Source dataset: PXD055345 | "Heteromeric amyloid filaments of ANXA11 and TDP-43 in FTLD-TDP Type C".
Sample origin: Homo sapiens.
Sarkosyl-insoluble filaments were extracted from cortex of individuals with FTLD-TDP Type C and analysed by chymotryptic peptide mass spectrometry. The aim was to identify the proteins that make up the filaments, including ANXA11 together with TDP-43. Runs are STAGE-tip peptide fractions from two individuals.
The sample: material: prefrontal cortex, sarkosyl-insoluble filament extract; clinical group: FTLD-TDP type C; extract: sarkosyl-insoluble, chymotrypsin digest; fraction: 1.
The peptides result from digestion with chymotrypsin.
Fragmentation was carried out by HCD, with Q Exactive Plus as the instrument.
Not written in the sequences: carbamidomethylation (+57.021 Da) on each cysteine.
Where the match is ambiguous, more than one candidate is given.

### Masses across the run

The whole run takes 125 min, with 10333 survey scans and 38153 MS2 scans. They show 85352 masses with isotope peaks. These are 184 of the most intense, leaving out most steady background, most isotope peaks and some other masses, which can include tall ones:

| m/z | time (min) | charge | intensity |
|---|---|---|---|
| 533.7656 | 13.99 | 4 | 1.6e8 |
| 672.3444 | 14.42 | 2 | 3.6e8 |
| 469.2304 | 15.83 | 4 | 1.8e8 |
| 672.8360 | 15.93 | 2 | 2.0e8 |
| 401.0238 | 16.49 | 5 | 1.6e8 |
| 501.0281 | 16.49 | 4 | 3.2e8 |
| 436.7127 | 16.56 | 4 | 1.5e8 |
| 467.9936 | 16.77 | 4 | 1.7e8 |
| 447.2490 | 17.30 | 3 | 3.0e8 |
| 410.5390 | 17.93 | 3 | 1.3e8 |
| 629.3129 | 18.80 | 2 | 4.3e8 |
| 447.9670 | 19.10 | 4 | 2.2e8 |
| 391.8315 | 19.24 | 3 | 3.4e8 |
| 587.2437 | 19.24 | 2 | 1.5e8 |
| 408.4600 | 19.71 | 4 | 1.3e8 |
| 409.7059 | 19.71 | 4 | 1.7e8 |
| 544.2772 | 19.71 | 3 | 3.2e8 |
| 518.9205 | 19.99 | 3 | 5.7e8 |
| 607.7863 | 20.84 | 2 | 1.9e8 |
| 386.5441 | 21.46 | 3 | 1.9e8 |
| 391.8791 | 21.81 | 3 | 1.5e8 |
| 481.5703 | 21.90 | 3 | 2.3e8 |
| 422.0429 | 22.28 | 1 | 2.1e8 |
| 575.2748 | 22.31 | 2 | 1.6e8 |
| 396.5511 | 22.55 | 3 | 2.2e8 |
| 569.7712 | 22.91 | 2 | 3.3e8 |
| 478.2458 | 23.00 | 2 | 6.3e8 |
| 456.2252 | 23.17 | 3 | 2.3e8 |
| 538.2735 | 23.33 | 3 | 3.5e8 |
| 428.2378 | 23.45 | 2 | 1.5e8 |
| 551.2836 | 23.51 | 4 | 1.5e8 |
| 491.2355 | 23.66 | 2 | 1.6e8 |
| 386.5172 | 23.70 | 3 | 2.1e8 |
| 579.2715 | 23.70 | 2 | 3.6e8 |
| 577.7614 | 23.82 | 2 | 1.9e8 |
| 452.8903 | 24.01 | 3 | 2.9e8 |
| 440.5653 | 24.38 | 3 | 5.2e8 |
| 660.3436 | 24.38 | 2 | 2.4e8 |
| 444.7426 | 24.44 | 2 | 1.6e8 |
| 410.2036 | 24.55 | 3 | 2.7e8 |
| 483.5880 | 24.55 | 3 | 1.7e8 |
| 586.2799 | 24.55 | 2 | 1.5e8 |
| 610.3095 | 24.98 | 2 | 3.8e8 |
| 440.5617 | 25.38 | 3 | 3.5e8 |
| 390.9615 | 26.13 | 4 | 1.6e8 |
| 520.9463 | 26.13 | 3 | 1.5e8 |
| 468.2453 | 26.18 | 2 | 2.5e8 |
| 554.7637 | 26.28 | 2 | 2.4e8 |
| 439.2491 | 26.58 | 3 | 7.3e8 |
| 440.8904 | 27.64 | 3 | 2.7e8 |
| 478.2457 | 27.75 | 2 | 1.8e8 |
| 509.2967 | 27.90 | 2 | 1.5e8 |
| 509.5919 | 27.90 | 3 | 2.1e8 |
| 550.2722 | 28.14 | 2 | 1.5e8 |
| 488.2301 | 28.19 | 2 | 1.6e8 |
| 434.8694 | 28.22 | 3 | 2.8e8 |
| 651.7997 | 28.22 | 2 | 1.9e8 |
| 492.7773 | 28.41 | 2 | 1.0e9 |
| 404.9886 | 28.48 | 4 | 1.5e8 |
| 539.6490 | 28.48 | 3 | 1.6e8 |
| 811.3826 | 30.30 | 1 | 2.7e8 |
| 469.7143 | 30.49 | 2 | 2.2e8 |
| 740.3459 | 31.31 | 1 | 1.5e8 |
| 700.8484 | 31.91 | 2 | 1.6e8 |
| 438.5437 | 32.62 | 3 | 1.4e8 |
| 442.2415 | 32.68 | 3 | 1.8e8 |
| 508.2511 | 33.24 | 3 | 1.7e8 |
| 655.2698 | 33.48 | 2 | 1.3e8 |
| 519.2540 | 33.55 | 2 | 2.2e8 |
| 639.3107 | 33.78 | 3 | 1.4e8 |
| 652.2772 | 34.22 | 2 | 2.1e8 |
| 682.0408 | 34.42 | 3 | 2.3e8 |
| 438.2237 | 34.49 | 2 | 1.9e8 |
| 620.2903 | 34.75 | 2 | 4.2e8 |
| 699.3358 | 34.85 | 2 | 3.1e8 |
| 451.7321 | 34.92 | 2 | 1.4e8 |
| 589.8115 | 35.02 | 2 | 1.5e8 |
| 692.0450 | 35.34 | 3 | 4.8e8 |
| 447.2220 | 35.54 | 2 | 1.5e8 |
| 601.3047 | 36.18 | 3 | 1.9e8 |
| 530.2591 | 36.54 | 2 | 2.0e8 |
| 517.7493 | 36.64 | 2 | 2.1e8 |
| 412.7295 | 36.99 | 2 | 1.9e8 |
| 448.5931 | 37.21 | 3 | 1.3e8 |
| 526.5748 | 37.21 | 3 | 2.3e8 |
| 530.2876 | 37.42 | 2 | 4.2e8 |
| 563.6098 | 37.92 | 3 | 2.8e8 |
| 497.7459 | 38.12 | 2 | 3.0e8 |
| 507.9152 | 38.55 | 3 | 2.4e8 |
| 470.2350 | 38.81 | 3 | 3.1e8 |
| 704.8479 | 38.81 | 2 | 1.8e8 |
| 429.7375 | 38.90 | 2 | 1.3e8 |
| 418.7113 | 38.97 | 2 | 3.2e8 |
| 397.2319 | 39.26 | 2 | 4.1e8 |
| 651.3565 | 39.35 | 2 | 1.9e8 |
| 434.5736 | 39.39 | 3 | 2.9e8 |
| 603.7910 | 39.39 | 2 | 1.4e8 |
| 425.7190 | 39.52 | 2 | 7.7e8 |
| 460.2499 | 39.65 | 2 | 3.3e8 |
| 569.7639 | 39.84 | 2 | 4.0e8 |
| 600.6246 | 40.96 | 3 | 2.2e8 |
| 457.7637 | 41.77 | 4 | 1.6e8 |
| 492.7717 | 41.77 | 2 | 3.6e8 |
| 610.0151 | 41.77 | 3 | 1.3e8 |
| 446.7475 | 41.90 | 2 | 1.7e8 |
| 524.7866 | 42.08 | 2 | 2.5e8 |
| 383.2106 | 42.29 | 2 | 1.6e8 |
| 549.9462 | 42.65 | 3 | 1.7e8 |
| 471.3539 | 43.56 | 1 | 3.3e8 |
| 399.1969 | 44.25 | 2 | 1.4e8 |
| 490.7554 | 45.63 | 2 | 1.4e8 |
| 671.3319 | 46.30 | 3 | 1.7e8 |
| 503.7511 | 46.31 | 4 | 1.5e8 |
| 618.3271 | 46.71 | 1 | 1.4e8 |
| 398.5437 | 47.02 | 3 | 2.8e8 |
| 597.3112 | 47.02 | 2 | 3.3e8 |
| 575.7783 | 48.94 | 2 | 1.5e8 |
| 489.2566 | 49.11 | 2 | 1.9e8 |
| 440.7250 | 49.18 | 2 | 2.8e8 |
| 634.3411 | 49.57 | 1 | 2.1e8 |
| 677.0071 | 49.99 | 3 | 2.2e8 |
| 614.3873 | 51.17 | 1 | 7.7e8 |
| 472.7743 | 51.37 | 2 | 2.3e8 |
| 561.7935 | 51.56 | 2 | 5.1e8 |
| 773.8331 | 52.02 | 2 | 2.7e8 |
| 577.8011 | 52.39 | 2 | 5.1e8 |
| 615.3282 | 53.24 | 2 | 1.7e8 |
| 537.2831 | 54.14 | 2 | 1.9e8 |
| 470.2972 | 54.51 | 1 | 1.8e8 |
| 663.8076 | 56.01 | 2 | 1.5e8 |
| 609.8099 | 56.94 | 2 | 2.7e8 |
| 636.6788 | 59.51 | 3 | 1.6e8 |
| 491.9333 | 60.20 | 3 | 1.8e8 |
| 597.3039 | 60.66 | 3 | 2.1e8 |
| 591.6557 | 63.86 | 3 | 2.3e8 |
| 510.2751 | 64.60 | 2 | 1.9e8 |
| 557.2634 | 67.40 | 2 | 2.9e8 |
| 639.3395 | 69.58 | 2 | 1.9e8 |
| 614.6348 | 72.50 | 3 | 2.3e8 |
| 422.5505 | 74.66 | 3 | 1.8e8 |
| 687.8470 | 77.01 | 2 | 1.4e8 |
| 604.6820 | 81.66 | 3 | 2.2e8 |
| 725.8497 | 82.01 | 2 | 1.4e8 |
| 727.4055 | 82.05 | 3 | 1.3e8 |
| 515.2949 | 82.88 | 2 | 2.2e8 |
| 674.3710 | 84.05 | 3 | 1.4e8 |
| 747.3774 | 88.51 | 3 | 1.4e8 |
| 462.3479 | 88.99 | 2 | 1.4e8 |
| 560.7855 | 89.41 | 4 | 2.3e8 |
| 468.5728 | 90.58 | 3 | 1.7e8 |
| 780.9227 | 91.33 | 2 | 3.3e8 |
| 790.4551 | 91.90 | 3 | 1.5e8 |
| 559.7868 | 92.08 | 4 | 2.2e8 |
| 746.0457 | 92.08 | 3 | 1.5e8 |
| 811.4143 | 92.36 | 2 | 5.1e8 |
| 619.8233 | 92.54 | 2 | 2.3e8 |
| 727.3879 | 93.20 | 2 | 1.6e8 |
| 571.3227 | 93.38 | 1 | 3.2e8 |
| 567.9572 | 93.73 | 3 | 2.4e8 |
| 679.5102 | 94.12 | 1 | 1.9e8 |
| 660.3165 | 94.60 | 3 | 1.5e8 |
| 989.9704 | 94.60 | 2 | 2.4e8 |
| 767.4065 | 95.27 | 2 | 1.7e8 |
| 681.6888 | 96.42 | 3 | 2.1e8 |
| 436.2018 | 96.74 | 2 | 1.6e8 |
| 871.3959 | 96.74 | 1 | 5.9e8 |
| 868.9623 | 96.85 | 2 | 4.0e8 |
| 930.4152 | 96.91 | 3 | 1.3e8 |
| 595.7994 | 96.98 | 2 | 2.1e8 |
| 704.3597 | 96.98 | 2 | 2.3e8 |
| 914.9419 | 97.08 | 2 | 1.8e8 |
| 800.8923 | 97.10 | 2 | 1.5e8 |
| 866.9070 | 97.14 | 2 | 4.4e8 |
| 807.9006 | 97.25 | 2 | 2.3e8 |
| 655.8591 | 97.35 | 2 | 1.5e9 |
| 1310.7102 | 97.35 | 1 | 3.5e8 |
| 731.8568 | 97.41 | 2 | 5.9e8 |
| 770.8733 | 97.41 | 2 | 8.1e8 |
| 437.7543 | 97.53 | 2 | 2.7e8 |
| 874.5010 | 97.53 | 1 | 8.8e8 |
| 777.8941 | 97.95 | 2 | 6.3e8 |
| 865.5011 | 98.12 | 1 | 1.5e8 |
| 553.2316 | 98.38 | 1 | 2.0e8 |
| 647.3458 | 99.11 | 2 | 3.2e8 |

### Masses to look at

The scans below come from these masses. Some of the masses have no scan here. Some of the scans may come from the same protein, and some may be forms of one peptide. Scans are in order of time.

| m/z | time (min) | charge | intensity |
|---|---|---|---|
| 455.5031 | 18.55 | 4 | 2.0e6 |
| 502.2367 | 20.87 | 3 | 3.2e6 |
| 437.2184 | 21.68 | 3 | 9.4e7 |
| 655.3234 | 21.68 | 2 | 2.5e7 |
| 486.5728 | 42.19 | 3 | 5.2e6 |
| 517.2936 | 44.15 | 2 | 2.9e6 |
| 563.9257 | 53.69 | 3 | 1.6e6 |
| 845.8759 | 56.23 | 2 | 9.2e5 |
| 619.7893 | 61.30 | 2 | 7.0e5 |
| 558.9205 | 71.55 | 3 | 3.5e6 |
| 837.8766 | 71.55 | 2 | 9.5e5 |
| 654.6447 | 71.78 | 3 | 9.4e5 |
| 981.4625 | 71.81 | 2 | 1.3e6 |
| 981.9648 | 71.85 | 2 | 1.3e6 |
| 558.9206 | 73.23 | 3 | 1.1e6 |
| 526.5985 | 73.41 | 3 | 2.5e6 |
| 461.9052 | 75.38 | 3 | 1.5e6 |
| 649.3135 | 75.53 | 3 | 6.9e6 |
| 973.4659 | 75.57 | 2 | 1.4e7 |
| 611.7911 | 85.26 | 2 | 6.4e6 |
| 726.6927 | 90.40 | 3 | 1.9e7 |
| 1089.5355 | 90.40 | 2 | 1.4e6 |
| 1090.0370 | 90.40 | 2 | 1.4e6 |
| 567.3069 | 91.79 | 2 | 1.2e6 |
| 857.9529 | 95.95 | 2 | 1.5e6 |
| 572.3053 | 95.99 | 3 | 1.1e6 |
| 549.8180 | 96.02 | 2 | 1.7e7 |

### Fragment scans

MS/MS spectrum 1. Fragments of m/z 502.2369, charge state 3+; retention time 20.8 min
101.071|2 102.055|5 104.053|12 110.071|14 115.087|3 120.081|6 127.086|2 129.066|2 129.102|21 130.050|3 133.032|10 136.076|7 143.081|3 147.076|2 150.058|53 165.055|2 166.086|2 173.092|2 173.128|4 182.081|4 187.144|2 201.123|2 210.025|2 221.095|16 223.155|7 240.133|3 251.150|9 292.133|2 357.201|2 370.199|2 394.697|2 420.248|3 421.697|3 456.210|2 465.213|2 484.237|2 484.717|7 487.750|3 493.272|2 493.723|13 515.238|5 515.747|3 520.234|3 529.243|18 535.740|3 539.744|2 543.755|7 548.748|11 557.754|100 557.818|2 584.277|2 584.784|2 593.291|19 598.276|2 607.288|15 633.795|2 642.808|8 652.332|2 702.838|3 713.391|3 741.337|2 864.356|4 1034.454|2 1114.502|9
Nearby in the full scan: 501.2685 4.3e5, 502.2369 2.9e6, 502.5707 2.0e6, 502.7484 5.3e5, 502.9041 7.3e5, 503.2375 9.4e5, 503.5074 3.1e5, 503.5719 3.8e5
Peptide call: HIHTHDTSGAGVAAM, 0.99
Peak annotations:
557.754: b11^2+
150.058: y1
529.243: b10^2+
221.095: y2
607.288: b12^2+
110.071: H immonium
493.723: b9^2+
104.053: M immonium
548.748: b11-H2O^2+
251.150: b2
1114.502: b11
642.808: b13^2+
223.155: a2
484.717: b9-H2O^2+
115.087: int(AA-CO)
143.081: int(AA)
520.234: b10-H2O^2+
421.697: b7^2+
370.199: b3-H2O
292.133: y3
456.210: b8-H2O^2+
465.213: b8^2+
633.795: b13-H2O^2+
101.071: int(GA-CO)
129.066: int(GA)
741.337: b6

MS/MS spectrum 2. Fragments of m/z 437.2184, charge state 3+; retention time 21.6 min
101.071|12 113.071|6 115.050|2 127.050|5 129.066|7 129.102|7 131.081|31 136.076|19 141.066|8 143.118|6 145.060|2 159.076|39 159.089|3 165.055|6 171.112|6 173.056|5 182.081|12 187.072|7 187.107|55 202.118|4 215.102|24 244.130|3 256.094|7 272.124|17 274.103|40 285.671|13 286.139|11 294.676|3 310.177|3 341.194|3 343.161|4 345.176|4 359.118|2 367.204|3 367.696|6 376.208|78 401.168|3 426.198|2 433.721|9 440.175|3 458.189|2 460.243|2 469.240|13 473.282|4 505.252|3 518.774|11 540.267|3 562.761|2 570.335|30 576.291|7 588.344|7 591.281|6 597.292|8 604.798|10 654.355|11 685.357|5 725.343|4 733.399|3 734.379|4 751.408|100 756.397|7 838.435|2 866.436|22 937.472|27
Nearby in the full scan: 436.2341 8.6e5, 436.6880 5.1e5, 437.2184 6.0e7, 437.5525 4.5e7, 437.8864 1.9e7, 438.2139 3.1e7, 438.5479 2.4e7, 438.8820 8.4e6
Peptide call: TGDVADPSRTKY, 0.99
Peak annotations:
751.408: y6
376.208: y6^2+
187.107: int(DV-CO)
274.103: b3
159.076: b2
131.081: a2
570.335: int(PSRTK)
937.472: y8
215.102: int(DV)
866.436: y7
136.076: Y immonium
272.124: int(GDV)
469.240: y8^2+
182.081: y1
286.139: int(DVA)
518.774: y9^2+
654.355: y5
604.798: y11^2+
433.721: y7^2+
141.066: b2-H2O
187.072: int(AD)
576.291: y10^2+
256.094: b3-H2O
171.112: int(VA)
143.118: int(VA-CO)
367.696: y6-NH3^2+
173.056: int(GD)
473.282: int(SRTK)
343.161: int(GDVA)
734.379: y6-NH3
341.194: int(PSR)
367.204: y6-H2O^2+
733.399: y6-H2O
310.177: y2
401.168: int(DVAD)
145.060: int(GD-CO)
426.198: b5-H2O

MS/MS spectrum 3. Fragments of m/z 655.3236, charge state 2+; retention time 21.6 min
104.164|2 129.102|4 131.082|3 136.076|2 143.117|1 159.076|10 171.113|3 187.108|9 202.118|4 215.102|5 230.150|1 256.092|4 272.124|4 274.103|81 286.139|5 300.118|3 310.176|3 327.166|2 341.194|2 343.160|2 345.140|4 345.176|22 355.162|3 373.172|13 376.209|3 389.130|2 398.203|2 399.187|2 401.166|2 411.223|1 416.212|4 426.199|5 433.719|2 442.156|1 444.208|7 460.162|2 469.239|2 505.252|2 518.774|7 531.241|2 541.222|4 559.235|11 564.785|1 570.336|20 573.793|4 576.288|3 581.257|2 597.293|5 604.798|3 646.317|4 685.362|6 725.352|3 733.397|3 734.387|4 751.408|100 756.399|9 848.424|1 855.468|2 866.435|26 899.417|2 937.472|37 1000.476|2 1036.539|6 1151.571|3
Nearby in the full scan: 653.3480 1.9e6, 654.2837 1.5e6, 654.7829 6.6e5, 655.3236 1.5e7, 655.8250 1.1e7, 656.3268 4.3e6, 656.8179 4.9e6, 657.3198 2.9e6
Same neutral mass as scan 2, in a different charge state and at about the same time. Shared peaks include that scan's y6^2+, y7, y7^2+, y8, y8^2+, y9^2+, y10^2+ and y11^2+.
Peptide call: TGDVADPSRTKY, 0.99
Peak annotations:
751.408: y6
274.103: b3
937.472: y8
866.435: y7
345.176: a4
570.336: int(PSRTK)
373.172: b4
559.235: b6
159.076: b2
187.108: int(DV-CO)
444.208: b5
518.774: y9^2+
1036.539: y9
286.139: int(DVA)
215.102: int(DV)
426.199: b5-H2O
416.212: a5
541.222: b6-H2O
272.124: int(GDV)
734.387: y6-NH3
646.317: parent-H2O^2+
256.092: b3-H2O
376.209: y6^2+
131.082: a2
604.798: y11^2+
300.118: int(DPS)
355.162: b4-H2O
733.397: y6-H2O
171.113: int(VA)
576.288: y10^2+
1151.571: y10
310.176: y2
343.160: int(GDVA)
899.417: b9
469.239: y8^2+
401.166: int(DVAD)
136.076: Y immonium
1000.476: b10
531.241: a6
433.719: y7^2+
341.194: int(PSR)
848.424: y7-H2O
230.150: int(TK)
411.223: y3
564.785: b11^2+
143.117: int(VA-CO)

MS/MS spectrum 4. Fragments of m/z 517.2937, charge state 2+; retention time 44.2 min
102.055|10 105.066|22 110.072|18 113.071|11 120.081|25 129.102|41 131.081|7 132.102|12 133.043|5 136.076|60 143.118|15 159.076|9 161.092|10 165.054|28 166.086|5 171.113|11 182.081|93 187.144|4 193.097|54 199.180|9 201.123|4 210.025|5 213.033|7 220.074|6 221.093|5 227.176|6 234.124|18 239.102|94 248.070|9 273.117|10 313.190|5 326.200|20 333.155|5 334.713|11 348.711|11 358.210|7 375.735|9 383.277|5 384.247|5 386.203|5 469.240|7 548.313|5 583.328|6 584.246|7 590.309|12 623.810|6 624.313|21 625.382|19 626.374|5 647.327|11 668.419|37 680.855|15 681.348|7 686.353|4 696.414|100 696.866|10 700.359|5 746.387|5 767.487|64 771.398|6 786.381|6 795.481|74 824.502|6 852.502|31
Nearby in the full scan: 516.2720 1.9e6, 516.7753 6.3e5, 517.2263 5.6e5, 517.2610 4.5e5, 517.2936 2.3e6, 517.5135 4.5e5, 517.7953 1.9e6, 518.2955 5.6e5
Peptide call: LLRGANAVGY, 0.99
Peak annotations:
696.414: b7
239.102: y2
182.081: y1
795.481: b8
767.487: a8
136.076: Y immonium
668.419: a7
852.502: b9
625.382: b6
143.118: int(AV-CO)
348.711: b7^2+
171.113: int(AV)
199.180: a2
227.176: b2
221.093: y2-H2O
383.277: b3
313.190: b6^2+

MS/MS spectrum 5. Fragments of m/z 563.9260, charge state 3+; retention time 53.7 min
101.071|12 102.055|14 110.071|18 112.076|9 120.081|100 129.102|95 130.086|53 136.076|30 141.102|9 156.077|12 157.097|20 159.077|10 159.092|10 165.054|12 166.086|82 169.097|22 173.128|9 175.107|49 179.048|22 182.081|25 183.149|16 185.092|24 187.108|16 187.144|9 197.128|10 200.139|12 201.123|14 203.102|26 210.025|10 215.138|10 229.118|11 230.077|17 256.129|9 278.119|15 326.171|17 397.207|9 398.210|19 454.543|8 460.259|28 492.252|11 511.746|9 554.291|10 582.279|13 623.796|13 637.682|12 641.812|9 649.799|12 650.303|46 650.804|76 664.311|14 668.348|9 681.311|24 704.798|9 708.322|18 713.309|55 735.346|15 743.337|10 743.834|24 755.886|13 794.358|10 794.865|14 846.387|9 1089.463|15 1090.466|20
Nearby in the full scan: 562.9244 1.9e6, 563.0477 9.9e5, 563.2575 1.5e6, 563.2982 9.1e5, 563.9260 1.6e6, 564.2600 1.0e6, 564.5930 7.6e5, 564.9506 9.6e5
Peptide call: KFCEVAKENGM(ox)DVF, 0.90
Peak annotations:
120.081: F immonium
166.086: y1
713.309: b12^2+
735.346: b6
664.311: b5
102.055: E immonium
582.279: b10^2+
704.798: b12-NH3^2+

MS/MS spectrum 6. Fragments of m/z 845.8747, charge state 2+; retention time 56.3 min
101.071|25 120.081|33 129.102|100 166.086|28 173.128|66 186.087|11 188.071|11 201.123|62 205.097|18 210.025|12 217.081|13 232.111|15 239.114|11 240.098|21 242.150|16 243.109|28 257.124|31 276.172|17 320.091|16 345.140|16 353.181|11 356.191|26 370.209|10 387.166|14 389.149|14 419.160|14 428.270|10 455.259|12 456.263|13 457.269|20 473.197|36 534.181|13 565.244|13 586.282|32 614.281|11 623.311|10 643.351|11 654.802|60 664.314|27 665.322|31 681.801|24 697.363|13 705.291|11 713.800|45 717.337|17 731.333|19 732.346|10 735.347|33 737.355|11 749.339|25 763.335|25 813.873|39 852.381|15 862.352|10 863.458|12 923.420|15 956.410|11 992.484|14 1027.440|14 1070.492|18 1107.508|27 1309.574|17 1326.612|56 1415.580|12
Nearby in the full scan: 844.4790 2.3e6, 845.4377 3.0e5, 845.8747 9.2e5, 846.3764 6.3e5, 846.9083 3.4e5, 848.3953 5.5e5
Relative to scan 5, the neutral mass is about 0.98 Da heavier. Recurring here: that scan's b5, b6 and y1. Moved by the same mass, divided by the ion's charge: scan 5's b12^2+ to 713.800.
Peptide call: KFCEVAKEN(deam)GM(ox)DVF, 0.99
Peak annotations:
713.800: b12^2+
813.873: parent-CH4SO^2+
120.081: F immonium
735.347: b6
166.086: y1
1107.508: b9
664.314: b5
763.335: b13^2+
276.172: b2
717.337: b6-H2O
320.091: int(N(deam)GM(ox))
389.149: int(CEV)
992.484: b8
1027.440: y9
419.160: int(GM(ox)DV)
565.244: b4
1415.580: y12
956.410: y8
705.291: b12-NH3^2+

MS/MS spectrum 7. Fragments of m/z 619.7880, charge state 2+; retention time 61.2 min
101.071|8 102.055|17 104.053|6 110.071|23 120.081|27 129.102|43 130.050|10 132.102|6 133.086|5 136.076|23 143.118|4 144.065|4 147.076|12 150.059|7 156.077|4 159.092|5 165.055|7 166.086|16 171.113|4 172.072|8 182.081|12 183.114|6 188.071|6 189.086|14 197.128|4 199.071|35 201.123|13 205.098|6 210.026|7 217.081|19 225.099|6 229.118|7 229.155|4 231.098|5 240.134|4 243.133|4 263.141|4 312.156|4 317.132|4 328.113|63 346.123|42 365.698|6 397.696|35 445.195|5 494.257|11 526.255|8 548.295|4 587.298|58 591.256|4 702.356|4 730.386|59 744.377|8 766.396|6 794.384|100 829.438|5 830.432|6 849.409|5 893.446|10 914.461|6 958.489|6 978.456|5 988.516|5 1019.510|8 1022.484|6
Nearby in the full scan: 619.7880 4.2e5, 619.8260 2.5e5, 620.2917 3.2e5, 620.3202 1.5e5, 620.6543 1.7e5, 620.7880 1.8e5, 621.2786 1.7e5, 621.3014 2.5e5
Peptide call: DTEVPM(ox)ERVF, 0.90
Peak annotations:
794.384: y6
328.113: b3-H2O
730.386: y6-CH4SO
346.123: b3
199.071: b2-H2O
397.696: y6^2+
120.081: F immonium
217.081: b2
102.055: E immonium
166.086: y1
189.086: a2
201.123: int(EV-CO)
893.446: y7
229.118: int(EV)
104.053: M immonium
365.698: y6-CH4SO^2+
231.098: int(TE)
445.195: b4
197.128: int(VP)

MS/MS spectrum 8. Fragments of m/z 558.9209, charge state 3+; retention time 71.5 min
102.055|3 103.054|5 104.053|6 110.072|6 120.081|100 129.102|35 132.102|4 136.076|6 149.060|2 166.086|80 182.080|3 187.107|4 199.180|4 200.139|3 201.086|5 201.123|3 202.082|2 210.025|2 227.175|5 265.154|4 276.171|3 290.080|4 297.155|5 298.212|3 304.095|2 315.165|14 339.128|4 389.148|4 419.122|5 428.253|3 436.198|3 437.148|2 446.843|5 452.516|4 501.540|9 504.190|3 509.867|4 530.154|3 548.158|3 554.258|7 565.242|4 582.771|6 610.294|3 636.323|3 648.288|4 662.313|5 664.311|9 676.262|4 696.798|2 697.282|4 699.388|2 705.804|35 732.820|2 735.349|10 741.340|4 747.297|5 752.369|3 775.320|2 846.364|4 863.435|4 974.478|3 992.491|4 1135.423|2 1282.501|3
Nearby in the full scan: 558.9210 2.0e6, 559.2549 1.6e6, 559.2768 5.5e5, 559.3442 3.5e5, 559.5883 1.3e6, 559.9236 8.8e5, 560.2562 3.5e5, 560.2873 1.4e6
Compared with scan 6, this peptide measures about 15.99 Da lighter. Recurring here: that scan's b2, b4, b5, b6, b8 and y1. Moved by the same mass, divided by the ion's charge: scan 6's b12^2+ to 705.804.
Peptide call: KFCEVAKEN(deam)GMDVF, 0.99
Peak annotations:
120.081: F immonium
166.086: y1
705.804: b12^2+
735.349: b6
664.311: b5
554.258: b9^2+
582.771: b10^2+
104.053: M immonium
419.122: int(N(deam)GMD)
389.148: int(CEV)
565.242: b4
265.154: y2
648.288: b11^2+
697.282: b12-NH3^2+
992.491: b8
863.435: b7
290.080: int(CE)
102.055: E immonium
276.171: b2
428.253: int(EVAK)
200.139: int(AK)
974.478: b8-H2O
436.198: b3
696.798: b12-H2O^2+
304.095: int(N(deam)GM)
437.148: int(FCE)

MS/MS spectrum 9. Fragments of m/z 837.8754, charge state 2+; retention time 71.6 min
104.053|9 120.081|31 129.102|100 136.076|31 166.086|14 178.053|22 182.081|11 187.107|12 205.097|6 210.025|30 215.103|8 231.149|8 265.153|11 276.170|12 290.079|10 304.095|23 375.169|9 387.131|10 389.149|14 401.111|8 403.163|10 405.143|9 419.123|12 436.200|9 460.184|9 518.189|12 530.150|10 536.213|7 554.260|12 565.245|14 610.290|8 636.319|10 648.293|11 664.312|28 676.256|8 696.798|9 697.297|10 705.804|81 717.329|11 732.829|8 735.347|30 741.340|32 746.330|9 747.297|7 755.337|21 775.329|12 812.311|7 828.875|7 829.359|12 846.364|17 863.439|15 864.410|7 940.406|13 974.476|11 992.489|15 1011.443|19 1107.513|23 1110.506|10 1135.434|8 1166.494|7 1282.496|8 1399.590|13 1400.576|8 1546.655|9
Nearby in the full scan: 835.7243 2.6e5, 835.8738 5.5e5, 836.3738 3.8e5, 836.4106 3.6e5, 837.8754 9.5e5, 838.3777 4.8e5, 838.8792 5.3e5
Same neutral mass as scan 8, at another charge and at about the same time. Recurring here: that scan's b6, b7, b8, b9^2+, b11^2+, b12^2+, y1 and y2.
Peptide call: KFCEVAKEN(deam)GMDVF, 0.99
Peak annotations:
705.804: b12^2+
120.081: F immonium
735.347: b6
664.312: b5
304.095: int(N(deam)GM)
1107.513: b9
755.337: b13^2+
1011.443: y9
992.489: b8
863.439: b7
166.086: y1
389.149: int(CEV)
565.245: b4
1399.590: y12
940.406: y8
829.359: parent-NH3^2+
276.170: b2
419.123: int(N(deam)GMD)
187.107: int(DV-CO)
554.260: b9^2+
648.293: b11^2+
974.476: b8-H2O
265.153: y2
697.297: b12-NH3^2+
290.079: int(CE)
1110.506: y10
403.163: int(GMDV)
636.319: a5
1546.655: y13
104.053: M immonium
436.200: b3
460.184: int(CEVA)
696.798: b12-H2O^2+
746.330: b13-H2O^2+
215.103: int(DV)
828.875: parent-H2O^2+
812.311: y7
536.213: int(FCEV)

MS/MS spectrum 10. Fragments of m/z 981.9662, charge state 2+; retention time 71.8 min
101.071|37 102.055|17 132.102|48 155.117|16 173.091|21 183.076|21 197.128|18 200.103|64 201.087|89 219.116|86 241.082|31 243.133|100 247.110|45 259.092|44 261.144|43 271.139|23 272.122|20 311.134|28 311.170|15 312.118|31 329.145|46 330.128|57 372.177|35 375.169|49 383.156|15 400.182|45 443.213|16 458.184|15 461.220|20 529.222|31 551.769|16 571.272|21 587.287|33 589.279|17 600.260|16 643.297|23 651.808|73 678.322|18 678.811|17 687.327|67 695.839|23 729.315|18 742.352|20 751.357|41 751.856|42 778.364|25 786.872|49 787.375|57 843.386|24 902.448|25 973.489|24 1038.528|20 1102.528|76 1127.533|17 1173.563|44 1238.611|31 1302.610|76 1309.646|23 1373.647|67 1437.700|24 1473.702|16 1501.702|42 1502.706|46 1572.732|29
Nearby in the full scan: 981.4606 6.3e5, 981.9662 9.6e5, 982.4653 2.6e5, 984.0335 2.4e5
Peptide call: M(ox)VQNGLSRAEAEAQAEEL via the M+1 peak, 0.99
Peak annotations:
243.133: y2-H2O
201.087: int(AE)
219.116: a2
1302.610: b12
1102.528: b10
651.808: b12^2+
1373.647: b13
687.327: b13^2+
200.103: int(AQ)
330.128: int(EAE)
787.375: b15^2+ 13C
375.169: b3
786.872: b15^2+
132.102: y1
329.145: int(EAQ)
1502.706: b14 13C
400.182: int(AEAQ)
247.110: b2
259.092: int(EE)
1173.563: b11
261.144: y2
1501.702: b14
751.856: b14^2+ 13C
751.357: b14^2+
101.071: Q immonium
372.177: y3-H2O
587.287: b11^2+
1238.611: b12-CH4SO
241.082: int(EE-H2O)
312.118: int(EAE-H2O)
1572.732: b15
311.134: int(EAQ-H2O)
778.364: b15-NH3^2+
902.448: b8
1437.700: b14-CH4SO
973.489: b9
1309.646: b13-CH4SO
643.297: y6-NH3
271.139: int(AQA)
173.091: int(AE-CO)
571.272: y5-H2O
183.076: int(AE-H2O)
742.352: b14-H2O^2+
1038.528: b10-CH4SO
461.220: y4
272.122: int(AEA)
678.322: b13-H2O^2+
729.315: b7-NH3
678.811: b13-NH3^2+
589.279: y5
102.055: E immonium
1473.702: y14
443.213: y4-H2O
551.769: b10^2+
311.170: b3-CH4SO
458.184: int(QAEE)

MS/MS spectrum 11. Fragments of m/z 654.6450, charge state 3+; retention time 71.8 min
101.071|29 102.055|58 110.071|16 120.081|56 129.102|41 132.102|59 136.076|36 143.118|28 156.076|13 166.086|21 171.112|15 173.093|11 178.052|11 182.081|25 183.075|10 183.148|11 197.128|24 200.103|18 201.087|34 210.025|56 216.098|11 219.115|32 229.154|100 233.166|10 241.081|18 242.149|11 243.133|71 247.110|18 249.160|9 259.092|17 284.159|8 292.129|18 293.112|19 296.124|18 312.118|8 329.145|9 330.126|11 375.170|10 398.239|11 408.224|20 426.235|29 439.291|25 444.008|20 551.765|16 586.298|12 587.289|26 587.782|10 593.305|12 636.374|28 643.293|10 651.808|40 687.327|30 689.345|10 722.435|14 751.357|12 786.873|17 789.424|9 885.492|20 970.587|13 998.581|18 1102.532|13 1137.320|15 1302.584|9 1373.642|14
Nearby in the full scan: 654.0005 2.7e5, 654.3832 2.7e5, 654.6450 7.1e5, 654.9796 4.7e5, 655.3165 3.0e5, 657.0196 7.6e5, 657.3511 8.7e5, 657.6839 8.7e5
Peptide call: M(ox)VQNGLSRAEAEAQAEEL, 0.99
Peak annotations:
243.133: y2-H2O
132.102: y1
102.055: E immonium
651.808: b12^2+
219.115: a2
687.327: b13^2+
101.071: Q immonium
587.289: b11^2+
247.110: b2
786.873: b15^2+
551.765: b10^2+
1373.642: b13
1102.532: b10
751.357: b14^2+
330.126: int(EAE)
643.293: y6-NH3
375.170: b3
329.145: int(EAQ)
312.118: int(EAE-H2O)

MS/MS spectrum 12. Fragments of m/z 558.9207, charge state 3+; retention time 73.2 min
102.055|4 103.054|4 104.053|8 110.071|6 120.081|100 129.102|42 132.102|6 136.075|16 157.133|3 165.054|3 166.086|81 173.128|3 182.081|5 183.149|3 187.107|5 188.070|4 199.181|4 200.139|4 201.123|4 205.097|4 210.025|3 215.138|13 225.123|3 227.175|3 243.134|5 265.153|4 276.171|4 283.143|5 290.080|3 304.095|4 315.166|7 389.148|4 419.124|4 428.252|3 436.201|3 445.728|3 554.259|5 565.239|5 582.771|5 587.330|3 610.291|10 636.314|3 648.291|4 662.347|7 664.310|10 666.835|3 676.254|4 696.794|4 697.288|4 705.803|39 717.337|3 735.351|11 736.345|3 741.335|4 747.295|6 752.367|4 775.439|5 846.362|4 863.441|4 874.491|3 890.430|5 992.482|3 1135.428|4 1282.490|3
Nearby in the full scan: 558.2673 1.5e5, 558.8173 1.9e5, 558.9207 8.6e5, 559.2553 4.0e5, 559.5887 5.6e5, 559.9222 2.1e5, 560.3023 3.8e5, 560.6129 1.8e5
The same precursor as scan 8, but 2 min later. The peaks in common include scan 8's b7, b8, b9^2+, b10^2+, b11^2+, b12^2+, y1 and y2.
Peptide call: KFCEVAKEN(deam)GMDVF, 0.99
Peak annotations:
120.081: F immonium
166.086: y1
705.803: b12^2+
735.351: b6
664.310: b5
104.053: M immonium
582.771: b10^2+
554.259: b9^2+
565.239: b4
276.171: b2
697.288: b12-NH3^2+
389.148: int(CEV)
696.794: b12-H2O^2+
304.095: int(N(deam)GM)
102.055: E immonium
200.139: int(AK)
419.124: int(N(deam)GMD)
863.441: b7
648.291: b11^2+
265.153: y2
636.314: a5
428.252: int(EVAK)
290.080: int(CE)
436.201: b3
717.337: b6-H2O
992.482: b8

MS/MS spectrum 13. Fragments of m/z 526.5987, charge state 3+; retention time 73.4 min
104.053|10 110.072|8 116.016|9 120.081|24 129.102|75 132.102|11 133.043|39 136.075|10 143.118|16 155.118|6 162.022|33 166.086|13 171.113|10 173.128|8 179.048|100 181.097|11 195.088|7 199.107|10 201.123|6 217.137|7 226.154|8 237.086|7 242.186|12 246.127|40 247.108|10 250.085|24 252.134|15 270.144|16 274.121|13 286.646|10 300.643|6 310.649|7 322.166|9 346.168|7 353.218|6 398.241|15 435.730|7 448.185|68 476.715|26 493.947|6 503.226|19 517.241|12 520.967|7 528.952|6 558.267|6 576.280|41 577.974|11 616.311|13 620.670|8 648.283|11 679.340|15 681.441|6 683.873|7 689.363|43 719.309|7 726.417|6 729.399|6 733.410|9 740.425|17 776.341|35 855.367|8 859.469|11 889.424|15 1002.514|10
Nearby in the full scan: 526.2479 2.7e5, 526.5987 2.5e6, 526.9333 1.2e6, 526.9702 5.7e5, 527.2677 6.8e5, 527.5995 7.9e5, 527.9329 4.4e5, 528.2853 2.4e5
Peptide call: CIKDMAGLLKPTAC, 0.99
Peak annotations:
179.048: y1
448.185: y4
689.363: y6
576.280: y5
246.127: a2
133.043: a1
776.341: b7
250.085: y2
270.144: int(PTA)
143.118: int(GL-CO)
889.424: b8
398.241: int(KPTA)
252.134: int(PTA-H2O)
274.121: b2
242.186: int(IK)
517.241: b4
181.097: int(PT-H2O)
859.469: y8
648.283: b5
104.053: M immonium
199.107: int(PT)
171.113: int(GL)
1002.514: b9
226.154: int(KP)
558.267: y5-H2O

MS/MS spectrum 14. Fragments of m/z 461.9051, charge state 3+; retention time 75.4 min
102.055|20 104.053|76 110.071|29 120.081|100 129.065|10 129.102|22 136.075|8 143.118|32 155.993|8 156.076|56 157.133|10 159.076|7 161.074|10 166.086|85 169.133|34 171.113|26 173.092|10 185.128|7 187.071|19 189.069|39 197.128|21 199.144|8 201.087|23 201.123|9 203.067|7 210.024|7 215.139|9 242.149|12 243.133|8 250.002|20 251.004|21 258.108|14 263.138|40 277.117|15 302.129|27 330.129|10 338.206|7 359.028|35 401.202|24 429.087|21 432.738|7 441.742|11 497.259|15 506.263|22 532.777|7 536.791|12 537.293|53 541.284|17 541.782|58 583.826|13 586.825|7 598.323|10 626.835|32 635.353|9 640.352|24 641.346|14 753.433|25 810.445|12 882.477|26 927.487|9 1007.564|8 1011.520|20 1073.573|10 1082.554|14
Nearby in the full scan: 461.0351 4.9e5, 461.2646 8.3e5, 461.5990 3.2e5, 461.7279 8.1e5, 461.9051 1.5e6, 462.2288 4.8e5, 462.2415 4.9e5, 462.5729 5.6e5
Peptide call: MGLAEELVRAGTH, 0.99
Peak annotations:
104.053: M immonium
541.782: y10^2+
156.076: y1
189.069: b2
626.835: y12^2+
110.071: H immonium
882.477: y8
753.433: y7
640.352: y6
506.263: y9^2+
102.055: E immonium
1011.520: y9
541.284: y5
497.259: y9-H2O^2+
1082.554: y10
242.149: int(GLA)
441.742: y8^2+
161.074: a2
330.129: int(AEE)
598.323: y11^2+
129.065: y2^2+
532.777: y10-H2O^2+
432.738: y8-H2O^2+

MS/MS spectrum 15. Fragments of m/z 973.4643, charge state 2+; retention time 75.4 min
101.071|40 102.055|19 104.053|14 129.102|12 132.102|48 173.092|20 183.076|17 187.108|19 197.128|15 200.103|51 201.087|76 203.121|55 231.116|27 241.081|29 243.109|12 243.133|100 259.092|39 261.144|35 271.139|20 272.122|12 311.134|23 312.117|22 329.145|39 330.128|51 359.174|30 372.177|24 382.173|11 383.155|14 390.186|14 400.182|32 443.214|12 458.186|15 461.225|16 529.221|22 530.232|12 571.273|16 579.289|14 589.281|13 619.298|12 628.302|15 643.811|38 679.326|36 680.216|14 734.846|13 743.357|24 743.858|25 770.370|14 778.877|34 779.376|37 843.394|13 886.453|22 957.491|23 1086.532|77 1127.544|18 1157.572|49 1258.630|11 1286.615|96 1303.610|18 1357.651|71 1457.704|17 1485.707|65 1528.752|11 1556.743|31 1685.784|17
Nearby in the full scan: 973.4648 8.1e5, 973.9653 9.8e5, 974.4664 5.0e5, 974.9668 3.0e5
Relative to scan 11, the neutral mass is about 16.00 Da lighter. Recurring here: scan 11's y1. Shifted by that mass, divided by the ion's charge: that scan's b2 to 231.116, b3 to 359.174, b10 to 1086.532, b11^2+ to 579.289, b12^2+ to 643.811.
Peptide call: MVQNGLSRAEAEAQAEEL, 0.99
Peak annotations:
243.133: y2-H2O
1286.615: b12
1086.532: b10
201.087: int(AE)
1357.651: b13
1485.707: b14
203.121: a2
200.103: int(AQ)
330.128: int(EAE)
1157.572: b11
132.102: y1
101.071: Q immonium
329.145: int(EAQ)
259.092: int(EE)
643.811: b12^2+
779.376: b15^2+ 13C
679.326: b13^2+
261.144: y2
778.877: b15^2+
400.182: int(AEAQ)
1556.743: b15
359.174: b3
241.081: int(EE-H2O)
231.116: b2
743.858: b14^2+ 13C
372.177: y3-H2O
743.357: b14^2+
311.134: int(EAQ-H2O)
957.491: b9
312.117: int(EAE-H2O)
886.453: b8
271.139: int(AQA)
173.092: int(AE-CO)
102.055: E immonium
1303.610: y12
1685.784: b16
1457.704: a14
183.076: int(AE-H2O)
461.225: y4
571.273: y5-H2O
458.186: int(QAEE)
770.370: b15-NH3^2+
390.186: y3
104.053: M immonium
579.289: b11^2+
734.846: b14-NH3^2+
843.394: b16^2+
589.281: y5
272.122: int(AEA)
243.109: int(QN)
443.214: y4-H2O
1528.752: a15

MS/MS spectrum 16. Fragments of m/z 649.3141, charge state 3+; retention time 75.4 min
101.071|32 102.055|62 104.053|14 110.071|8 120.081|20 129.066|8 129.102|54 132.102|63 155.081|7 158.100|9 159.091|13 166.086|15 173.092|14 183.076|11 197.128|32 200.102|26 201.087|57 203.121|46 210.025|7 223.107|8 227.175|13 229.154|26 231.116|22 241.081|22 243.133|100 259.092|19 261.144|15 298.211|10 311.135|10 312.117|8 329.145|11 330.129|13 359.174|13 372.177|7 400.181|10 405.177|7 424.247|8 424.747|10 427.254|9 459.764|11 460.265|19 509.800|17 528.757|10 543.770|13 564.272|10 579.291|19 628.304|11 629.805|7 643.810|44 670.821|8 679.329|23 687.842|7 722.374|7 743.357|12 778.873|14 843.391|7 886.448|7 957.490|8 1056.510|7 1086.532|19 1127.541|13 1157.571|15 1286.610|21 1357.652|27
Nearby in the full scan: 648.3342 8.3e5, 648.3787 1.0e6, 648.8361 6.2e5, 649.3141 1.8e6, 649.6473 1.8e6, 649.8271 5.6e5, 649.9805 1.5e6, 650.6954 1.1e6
The same neutral mass as scan 15, at another charge and at about the same time. The peaks in common include that scan's b12^2+, b13, b13^2+, b14^2+, b15^2+, b16^2+, y1 and y2.
Peptide call: MVQNGLSRAEAEAQAEEL, 0.99
Peak annotations:
243.133: y2-H2O
132.102: y1
102.055: E immonium
201.087: int(AE)
203.121: a2
643.810: b12^2+
101.071: Q immonium
1357.652: b13
200.102: int(AQ)
679.329: b13^2+
231.116: b2
241.081: int(EE-H2O)
1286.610: b12
259.092: int(EE)
579.291: b11^2+
1086.532: b10
1157.571: b11
261.144: y2
104.053: M immonium
778.873: b15^2+
173.092: int(AE-CO)
543.770: b10^2+
330.129: int(EAE)
359.174: b3
743.357: b14^2+
329.145: int(EAQ)
183.076: int(AE-H2O)
311.135: int(EAQ-H2O)
400.181: int(AEAQ)
312.117: int(EAE-H2O)
957.490: b9
670.821: b13-NH3^2+
372.177: y3-H2O
843.391: b16^2+
886.448: b8

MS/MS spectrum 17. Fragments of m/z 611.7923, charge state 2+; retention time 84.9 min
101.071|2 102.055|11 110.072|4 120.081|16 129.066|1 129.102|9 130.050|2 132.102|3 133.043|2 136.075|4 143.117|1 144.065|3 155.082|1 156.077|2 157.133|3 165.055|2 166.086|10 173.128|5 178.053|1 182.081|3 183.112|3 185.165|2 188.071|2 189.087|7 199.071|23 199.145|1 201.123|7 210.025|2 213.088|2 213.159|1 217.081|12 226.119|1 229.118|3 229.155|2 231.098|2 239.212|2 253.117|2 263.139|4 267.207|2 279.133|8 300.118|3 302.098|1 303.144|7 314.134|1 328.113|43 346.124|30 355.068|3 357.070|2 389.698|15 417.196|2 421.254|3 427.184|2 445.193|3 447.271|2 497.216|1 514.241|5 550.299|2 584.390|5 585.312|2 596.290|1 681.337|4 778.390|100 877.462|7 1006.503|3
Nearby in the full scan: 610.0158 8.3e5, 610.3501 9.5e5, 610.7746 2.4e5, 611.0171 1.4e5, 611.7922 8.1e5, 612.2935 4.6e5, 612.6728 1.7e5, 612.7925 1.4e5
Compared with scan 7, this peptide measures about 15.99 Da lighter. Shared peaks include scan 7's b2, b3, b4 and y1. Moved by the same mass, divided by the ion's charge: scan 7's y6 to 778.390, y6^2+ to 389.698, y7 to 877.462.
Peptide call: DTEVPMERVF, 0.99
Peak annotations:
778.390: y6
328.113: b3-H2O
346.124: b3
199.071: b2-H2O
120.081: F immonium
389.698: y6^2+
217.081: b2
102.055: E immonium
166.086: y1
877.462: y7
201.123: int(EV-CO)
189.087: a2
514.241: int(PMER)
681.337: y5
445.193: b4
1006.503: y8
229.118: int(EV)
421.254: y3
427.184: b4-H2O
550.299: y4
417.196: a4
231.098: int(TE)
213.088: int(TE-H2O)

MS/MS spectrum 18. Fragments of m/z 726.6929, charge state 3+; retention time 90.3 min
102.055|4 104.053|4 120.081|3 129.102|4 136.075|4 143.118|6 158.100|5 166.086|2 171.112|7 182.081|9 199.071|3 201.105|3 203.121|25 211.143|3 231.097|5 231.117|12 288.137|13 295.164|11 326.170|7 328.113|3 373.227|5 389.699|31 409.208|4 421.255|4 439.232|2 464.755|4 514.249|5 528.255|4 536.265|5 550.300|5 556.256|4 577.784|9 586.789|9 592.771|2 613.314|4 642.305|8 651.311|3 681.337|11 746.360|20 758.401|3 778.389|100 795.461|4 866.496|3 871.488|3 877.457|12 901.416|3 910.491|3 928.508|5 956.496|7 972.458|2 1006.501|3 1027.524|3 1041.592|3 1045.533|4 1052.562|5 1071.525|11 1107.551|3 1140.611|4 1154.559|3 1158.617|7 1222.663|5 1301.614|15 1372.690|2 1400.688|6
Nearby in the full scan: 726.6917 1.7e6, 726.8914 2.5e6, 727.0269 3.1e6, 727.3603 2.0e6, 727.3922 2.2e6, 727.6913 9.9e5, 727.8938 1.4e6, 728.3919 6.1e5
Relative to scan 17, this peptide measures about 955.49 Da heavier. The peaks in common include scan 17's y1, y3, y4, y5, y6, y6^2+, y7 and y8. Moved by the same mass: that scan's b3 to 1301.614 (b12 here), b4 to 1400.688 (b13 here).
Peptide call: VACTRGTPLDTEVPMERVF, 0.99
Peak annotations:
778.389: y6
389.699: y6^2+
746.360: b7
1301.614: b12
877.457: y7
1071.525: b10
681.337: y5
586.789: b11^2+
577.784: b11-H2O^2+
642.305: b12-H2O^2+
326.170: int(PLD)
956.496: b9
171.112: b2
143.118: a2
1400.688: b13
928.508: a9
231.097: int(TE)
550.300: y4
536.265: b10^2+
104.053: M immonium
102.055: E immonium
613.314: int(PMERV)
421.255: y3
556.256: int(PLDTE)
1006.501: y8
651.311: b12^2+
120.081: F immonium
211.143: int(PL)
1154.559: b11-H2O
1107.551: y9
439.232: y7^2+
166.086: y1
1372.690: a13
Apparently also in the isolation window: MVGLDAAGKTTILY (2+), giving y1 182.081, b2 231.117, b3 288.137, y2 295.164, y7 795.461, y8 866.496, b11 1045.533, y10 1052.562, b12 1158.617, y12 1222.663

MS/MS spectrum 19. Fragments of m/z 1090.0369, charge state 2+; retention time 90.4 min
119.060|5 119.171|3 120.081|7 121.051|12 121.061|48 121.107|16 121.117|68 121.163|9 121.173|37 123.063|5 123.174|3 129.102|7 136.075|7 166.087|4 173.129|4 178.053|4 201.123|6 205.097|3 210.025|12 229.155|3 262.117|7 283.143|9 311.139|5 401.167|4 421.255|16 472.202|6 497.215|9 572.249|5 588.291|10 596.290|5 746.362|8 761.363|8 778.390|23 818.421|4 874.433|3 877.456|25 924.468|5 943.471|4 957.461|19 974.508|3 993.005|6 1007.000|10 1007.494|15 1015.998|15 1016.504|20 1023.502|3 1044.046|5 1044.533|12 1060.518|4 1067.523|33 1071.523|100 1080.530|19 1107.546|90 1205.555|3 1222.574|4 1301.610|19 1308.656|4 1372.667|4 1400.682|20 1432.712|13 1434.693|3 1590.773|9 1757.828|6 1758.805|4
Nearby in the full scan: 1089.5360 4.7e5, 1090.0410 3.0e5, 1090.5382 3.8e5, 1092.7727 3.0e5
Peptide call: VACTRGTPLDTEVPMERVF via the M+1 peak, 0.99
Peak annotations:
1071.523: b10
1107.546: y9
877.456: y7
778.390: y6
1400.682: b13
1080.530: parent-H2O^2+
957.461: b17^2+
1301.610: b12
421.255: y3
1007.494: b18^2+ 13C
1432.712: y12
1007.000: b18^2+
588.291: b5
1590.773: y14
761.363: y6-NH3
746.362: b7
120.081: F immonium
1757.828: b16
924.468: y16^2+
1222.574: y10
166.087: y1
1205.555: y10-NH3

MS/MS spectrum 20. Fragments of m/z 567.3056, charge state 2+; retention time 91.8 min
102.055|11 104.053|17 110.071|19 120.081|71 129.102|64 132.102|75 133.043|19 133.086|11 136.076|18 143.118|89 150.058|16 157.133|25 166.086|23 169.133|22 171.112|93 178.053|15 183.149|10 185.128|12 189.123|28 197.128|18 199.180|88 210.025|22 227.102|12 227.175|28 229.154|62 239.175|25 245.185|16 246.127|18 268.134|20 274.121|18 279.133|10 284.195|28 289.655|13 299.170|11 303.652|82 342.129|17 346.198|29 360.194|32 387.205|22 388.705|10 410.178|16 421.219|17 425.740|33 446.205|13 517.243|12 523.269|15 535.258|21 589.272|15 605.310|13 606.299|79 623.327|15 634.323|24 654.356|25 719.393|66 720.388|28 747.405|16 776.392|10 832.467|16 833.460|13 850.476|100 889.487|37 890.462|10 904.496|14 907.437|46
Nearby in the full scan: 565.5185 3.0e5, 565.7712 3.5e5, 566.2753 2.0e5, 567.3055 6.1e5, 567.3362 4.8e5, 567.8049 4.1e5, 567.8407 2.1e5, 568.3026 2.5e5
Peptide call: ILCIKDMAGL, 0.99
Peak annotations:
171.112: y2-H2O
199.180: a2
132.102: y1
907.437: y8
227.175: b2
189.123: y2
634.323: y6
387.205: b3
133.043: C(cam) immonium
104.053: M immonium
747.405: y7

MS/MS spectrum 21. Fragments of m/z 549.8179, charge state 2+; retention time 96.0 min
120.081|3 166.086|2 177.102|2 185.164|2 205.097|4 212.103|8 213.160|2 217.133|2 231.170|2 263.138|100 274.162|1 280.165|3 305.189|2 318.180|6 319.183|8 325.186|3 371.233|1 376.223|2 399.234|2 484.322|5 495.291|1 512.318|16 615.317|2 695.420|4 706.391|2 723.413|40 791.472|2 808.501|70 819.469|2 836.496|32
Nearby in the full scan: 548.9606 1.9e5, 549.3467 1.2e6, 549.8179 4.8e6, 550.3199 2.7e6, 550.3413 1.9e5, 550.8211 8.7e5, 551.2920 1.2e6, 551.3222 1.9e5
Peptide call: RELIPNIPF, 0.98
Peak annotations:
263.138: y2
808.501: a7
723.413: b6
836.496: b7
512.318: b4
212.103: int(PN)
484.322: a4
695.420: a6
325.186: int(IPN)
120.081: F immonium
819.469: b7-NH3
399.234: b3
166.086: y1
706.391: b6-NH3
305.189: b5^2+
376.223: y3
495.291: b4-NH3

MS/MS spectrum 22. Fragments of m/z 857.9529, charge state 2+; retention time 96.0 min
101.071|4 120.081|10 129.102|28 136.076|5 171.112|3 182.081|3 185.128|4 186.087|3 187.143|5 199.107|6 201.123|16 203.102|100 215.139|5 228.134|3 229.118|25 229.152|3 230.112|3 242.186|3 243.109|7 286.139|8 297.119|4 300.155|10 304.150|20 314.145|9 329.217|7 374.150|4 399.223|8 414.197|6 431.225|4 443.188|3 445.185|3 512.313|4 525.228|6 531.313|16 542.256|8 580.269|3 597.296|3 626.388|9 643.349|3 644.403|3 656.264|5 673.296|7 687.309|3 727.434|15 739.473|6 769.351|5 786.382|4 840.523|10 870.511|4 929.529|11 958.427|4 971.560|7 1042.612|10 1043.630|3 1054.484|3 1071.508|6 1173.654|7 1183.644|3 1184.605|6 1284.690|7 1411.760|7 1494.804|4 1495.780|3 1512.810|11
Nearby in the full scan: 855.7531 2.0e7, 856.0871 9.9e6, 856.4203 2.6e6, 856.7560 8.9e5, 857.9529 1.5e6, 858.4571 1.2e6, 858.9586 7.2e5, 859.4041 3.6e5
Peptide call: VEANQMLGDLIKVTPS, 0.99
Peak annotations:
203.102: y2
229.118: b2
304.150: y3
201.123: a2
531.313: y5
929.529: y9
1512.810: b14
300.155: b3
1042.612: y10
626.388: y6-H2O
314.145: int(ANQ)
399.223: int(LGDL)
286.139: y3-H2O
542.256: b5
1411.760: b13
329.217: int(KVT)
1173.654: y11
243.109: int(NQ)
673.296: b6
1284.690: y12-NH3
199.107: int(TP)
525.228: b5-NH3
1184.605: b11
414.197: b4
739.473: y7-H2O
1071.508: b10
656.264: b6-NH3
769.351: b7-NH3
786.382: b7
958.427: b9
101.071: Q immonium
1494.804: b14-H2O
374.150: int(NQM)
443.188: int(EANQ)
186.087: int(AN)
171.112: int(LG)
1054.484: b10-NH3
1495.780: b14-NH3
445.185: int(ANQM)
242.186: int(IK)

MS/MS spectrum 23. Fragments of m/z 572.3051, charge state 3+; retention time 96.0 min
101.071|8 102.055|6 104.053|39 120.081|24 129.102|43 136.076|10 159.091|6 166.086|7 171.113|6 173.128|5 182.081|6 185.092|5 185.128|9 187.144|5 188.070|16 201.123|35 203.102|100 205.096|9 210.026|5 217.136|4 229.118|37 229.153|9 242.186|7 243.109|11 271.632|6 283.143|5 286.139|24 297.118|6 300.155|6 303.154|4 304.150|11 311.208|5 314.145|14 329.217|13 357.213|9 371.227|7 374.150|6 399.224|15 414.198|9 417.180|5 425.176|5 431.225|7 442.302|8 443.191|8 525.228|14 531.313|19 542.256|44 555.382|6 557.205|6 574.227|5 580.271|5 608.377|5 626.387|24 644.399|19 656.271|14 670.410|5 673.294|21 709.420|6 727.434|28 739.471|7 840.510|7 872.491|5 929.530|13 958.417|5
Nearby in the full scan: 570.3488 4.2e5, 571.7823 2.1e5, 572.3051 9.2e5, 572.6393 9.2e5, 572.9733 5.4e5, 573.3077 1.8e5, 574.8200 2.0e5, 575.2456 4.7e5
The same neutral mass as scan 22, at another charge and at about the same time. Shared peaks include scan 22's b3, b4, b5, b6, y2, y3, y5 and y9.
Peptide call: VEANQMLGDLIKVTPS, 0.99
Peak annotations:
203.102: y2
542.256: b5
104.053: M immonium
229.118: b2
201.123: a2
286.139: y3-H2O
626.387: y6-H2O
673.294: b6
531.313: y5
644.399: y6
399.224: int(LGDL)
314.145: int(ANQ)
525.228: b5-NH3
656.271: b6-NH3
929.530: y9
329.217: int(KVT)
243.109: int(NQ)
304.150: y3
414.198: b4
101.071: Q immonium
443.191: int(EANQ)
442.302: int(IKVT)
242.186: int(IK)
739.471: y7-H2O
374.150: int(NQM)
300.155: b3
171.113: int(LG)
102.055: E immonium
185.092: y2-H2O
417.180: int(MLGD)
311.208: int(KVT-H2O)

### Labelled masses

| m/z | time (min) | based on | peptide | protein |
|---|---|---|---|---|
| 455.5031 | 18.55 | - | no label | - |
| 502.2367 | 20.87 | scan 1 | HIHTHDTSGAGVAAM | PC |
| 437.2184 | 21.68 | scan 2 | TGDVADPSRTKY | PC |
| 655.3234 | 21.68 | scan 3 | TGDVADPSRTKY | PC |
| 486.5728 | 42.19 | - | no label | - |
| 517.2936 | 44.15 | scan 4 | LLRGANAVGY | PC |
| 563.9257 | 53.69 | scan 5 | KFCEVAKENGM(ox)DVF | PC |
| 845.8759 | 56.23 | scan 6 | KFCEVAKEN(deam)GM(ox)DVF | PC |
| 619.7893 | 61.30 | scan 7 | DTEVPM(ox)ERVF | PC |
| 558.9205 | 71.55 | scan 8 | KFCEVAKEN(deam)GMDVF | PC |
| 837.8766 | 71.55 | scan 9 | KFCEVAKEN(deam)GMDVF | PC |
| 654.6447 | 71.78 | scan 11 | M(ox)VQNGLSRAEAEAQAEEL | PC |
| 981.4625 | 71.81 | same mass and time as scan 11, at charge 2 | M(ox)VQNGLSRAEAEAQAEEL | PC |
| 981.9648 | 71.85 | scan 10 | M(ox)VQNGLSRAEAEAQAEEL via the M+1 peak | PC |
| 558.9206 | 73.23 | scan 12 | KFCEVAKEN(deam)GMDVF | PC |
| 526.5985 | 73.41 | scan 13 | CIKDMAGLLKPTAC | PC |
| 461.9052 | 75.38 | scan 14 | MGLAEELVRAGTH | PC |
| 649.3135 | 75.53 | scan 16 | MVQNGLSRAEAEAQAEEL | PC |
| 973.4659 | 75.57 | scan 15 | MVQNGLSRAEAEAQAEEL | PC |
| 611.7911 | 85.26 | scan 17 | DTEVPMERVF | PC |
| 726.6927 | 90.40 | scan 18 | VACTRGTPLDTEVPMERVF | PC |
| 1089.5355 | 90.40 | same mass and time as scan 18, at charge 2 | VACTRGTPLDTEVPMERVF | PC |
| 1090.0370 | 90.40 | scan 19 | VACTRGTPLDTEVPMERVF via the M+1 peak | PC |
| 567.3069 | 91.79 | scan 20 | ILCIKDMAGL | PC |
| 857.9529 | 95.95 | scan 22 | VEANQMLGDLIKVTPS | PC |
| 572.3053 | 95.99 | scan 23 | VEANQMLGDLIKVTPS | PC |
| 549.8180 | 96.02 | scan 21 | RELIPNIPF | PC |

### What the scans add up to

- Scans 1, 2, 3, 4, 5, 6, 7, 8, 9, 10, 11, 12, 13, 14, 15, 16, 17, 18, 19, 20, 21, 22 and 23: 12 peptides of Pyruvate carboxylase, mitochondrial (PC, P11498). These scans cover residues 631-639, 642-651, 661-674, 707-718, 724-752, 769-783, 814-832, 895-910 and 921-938 of its 1178 residues.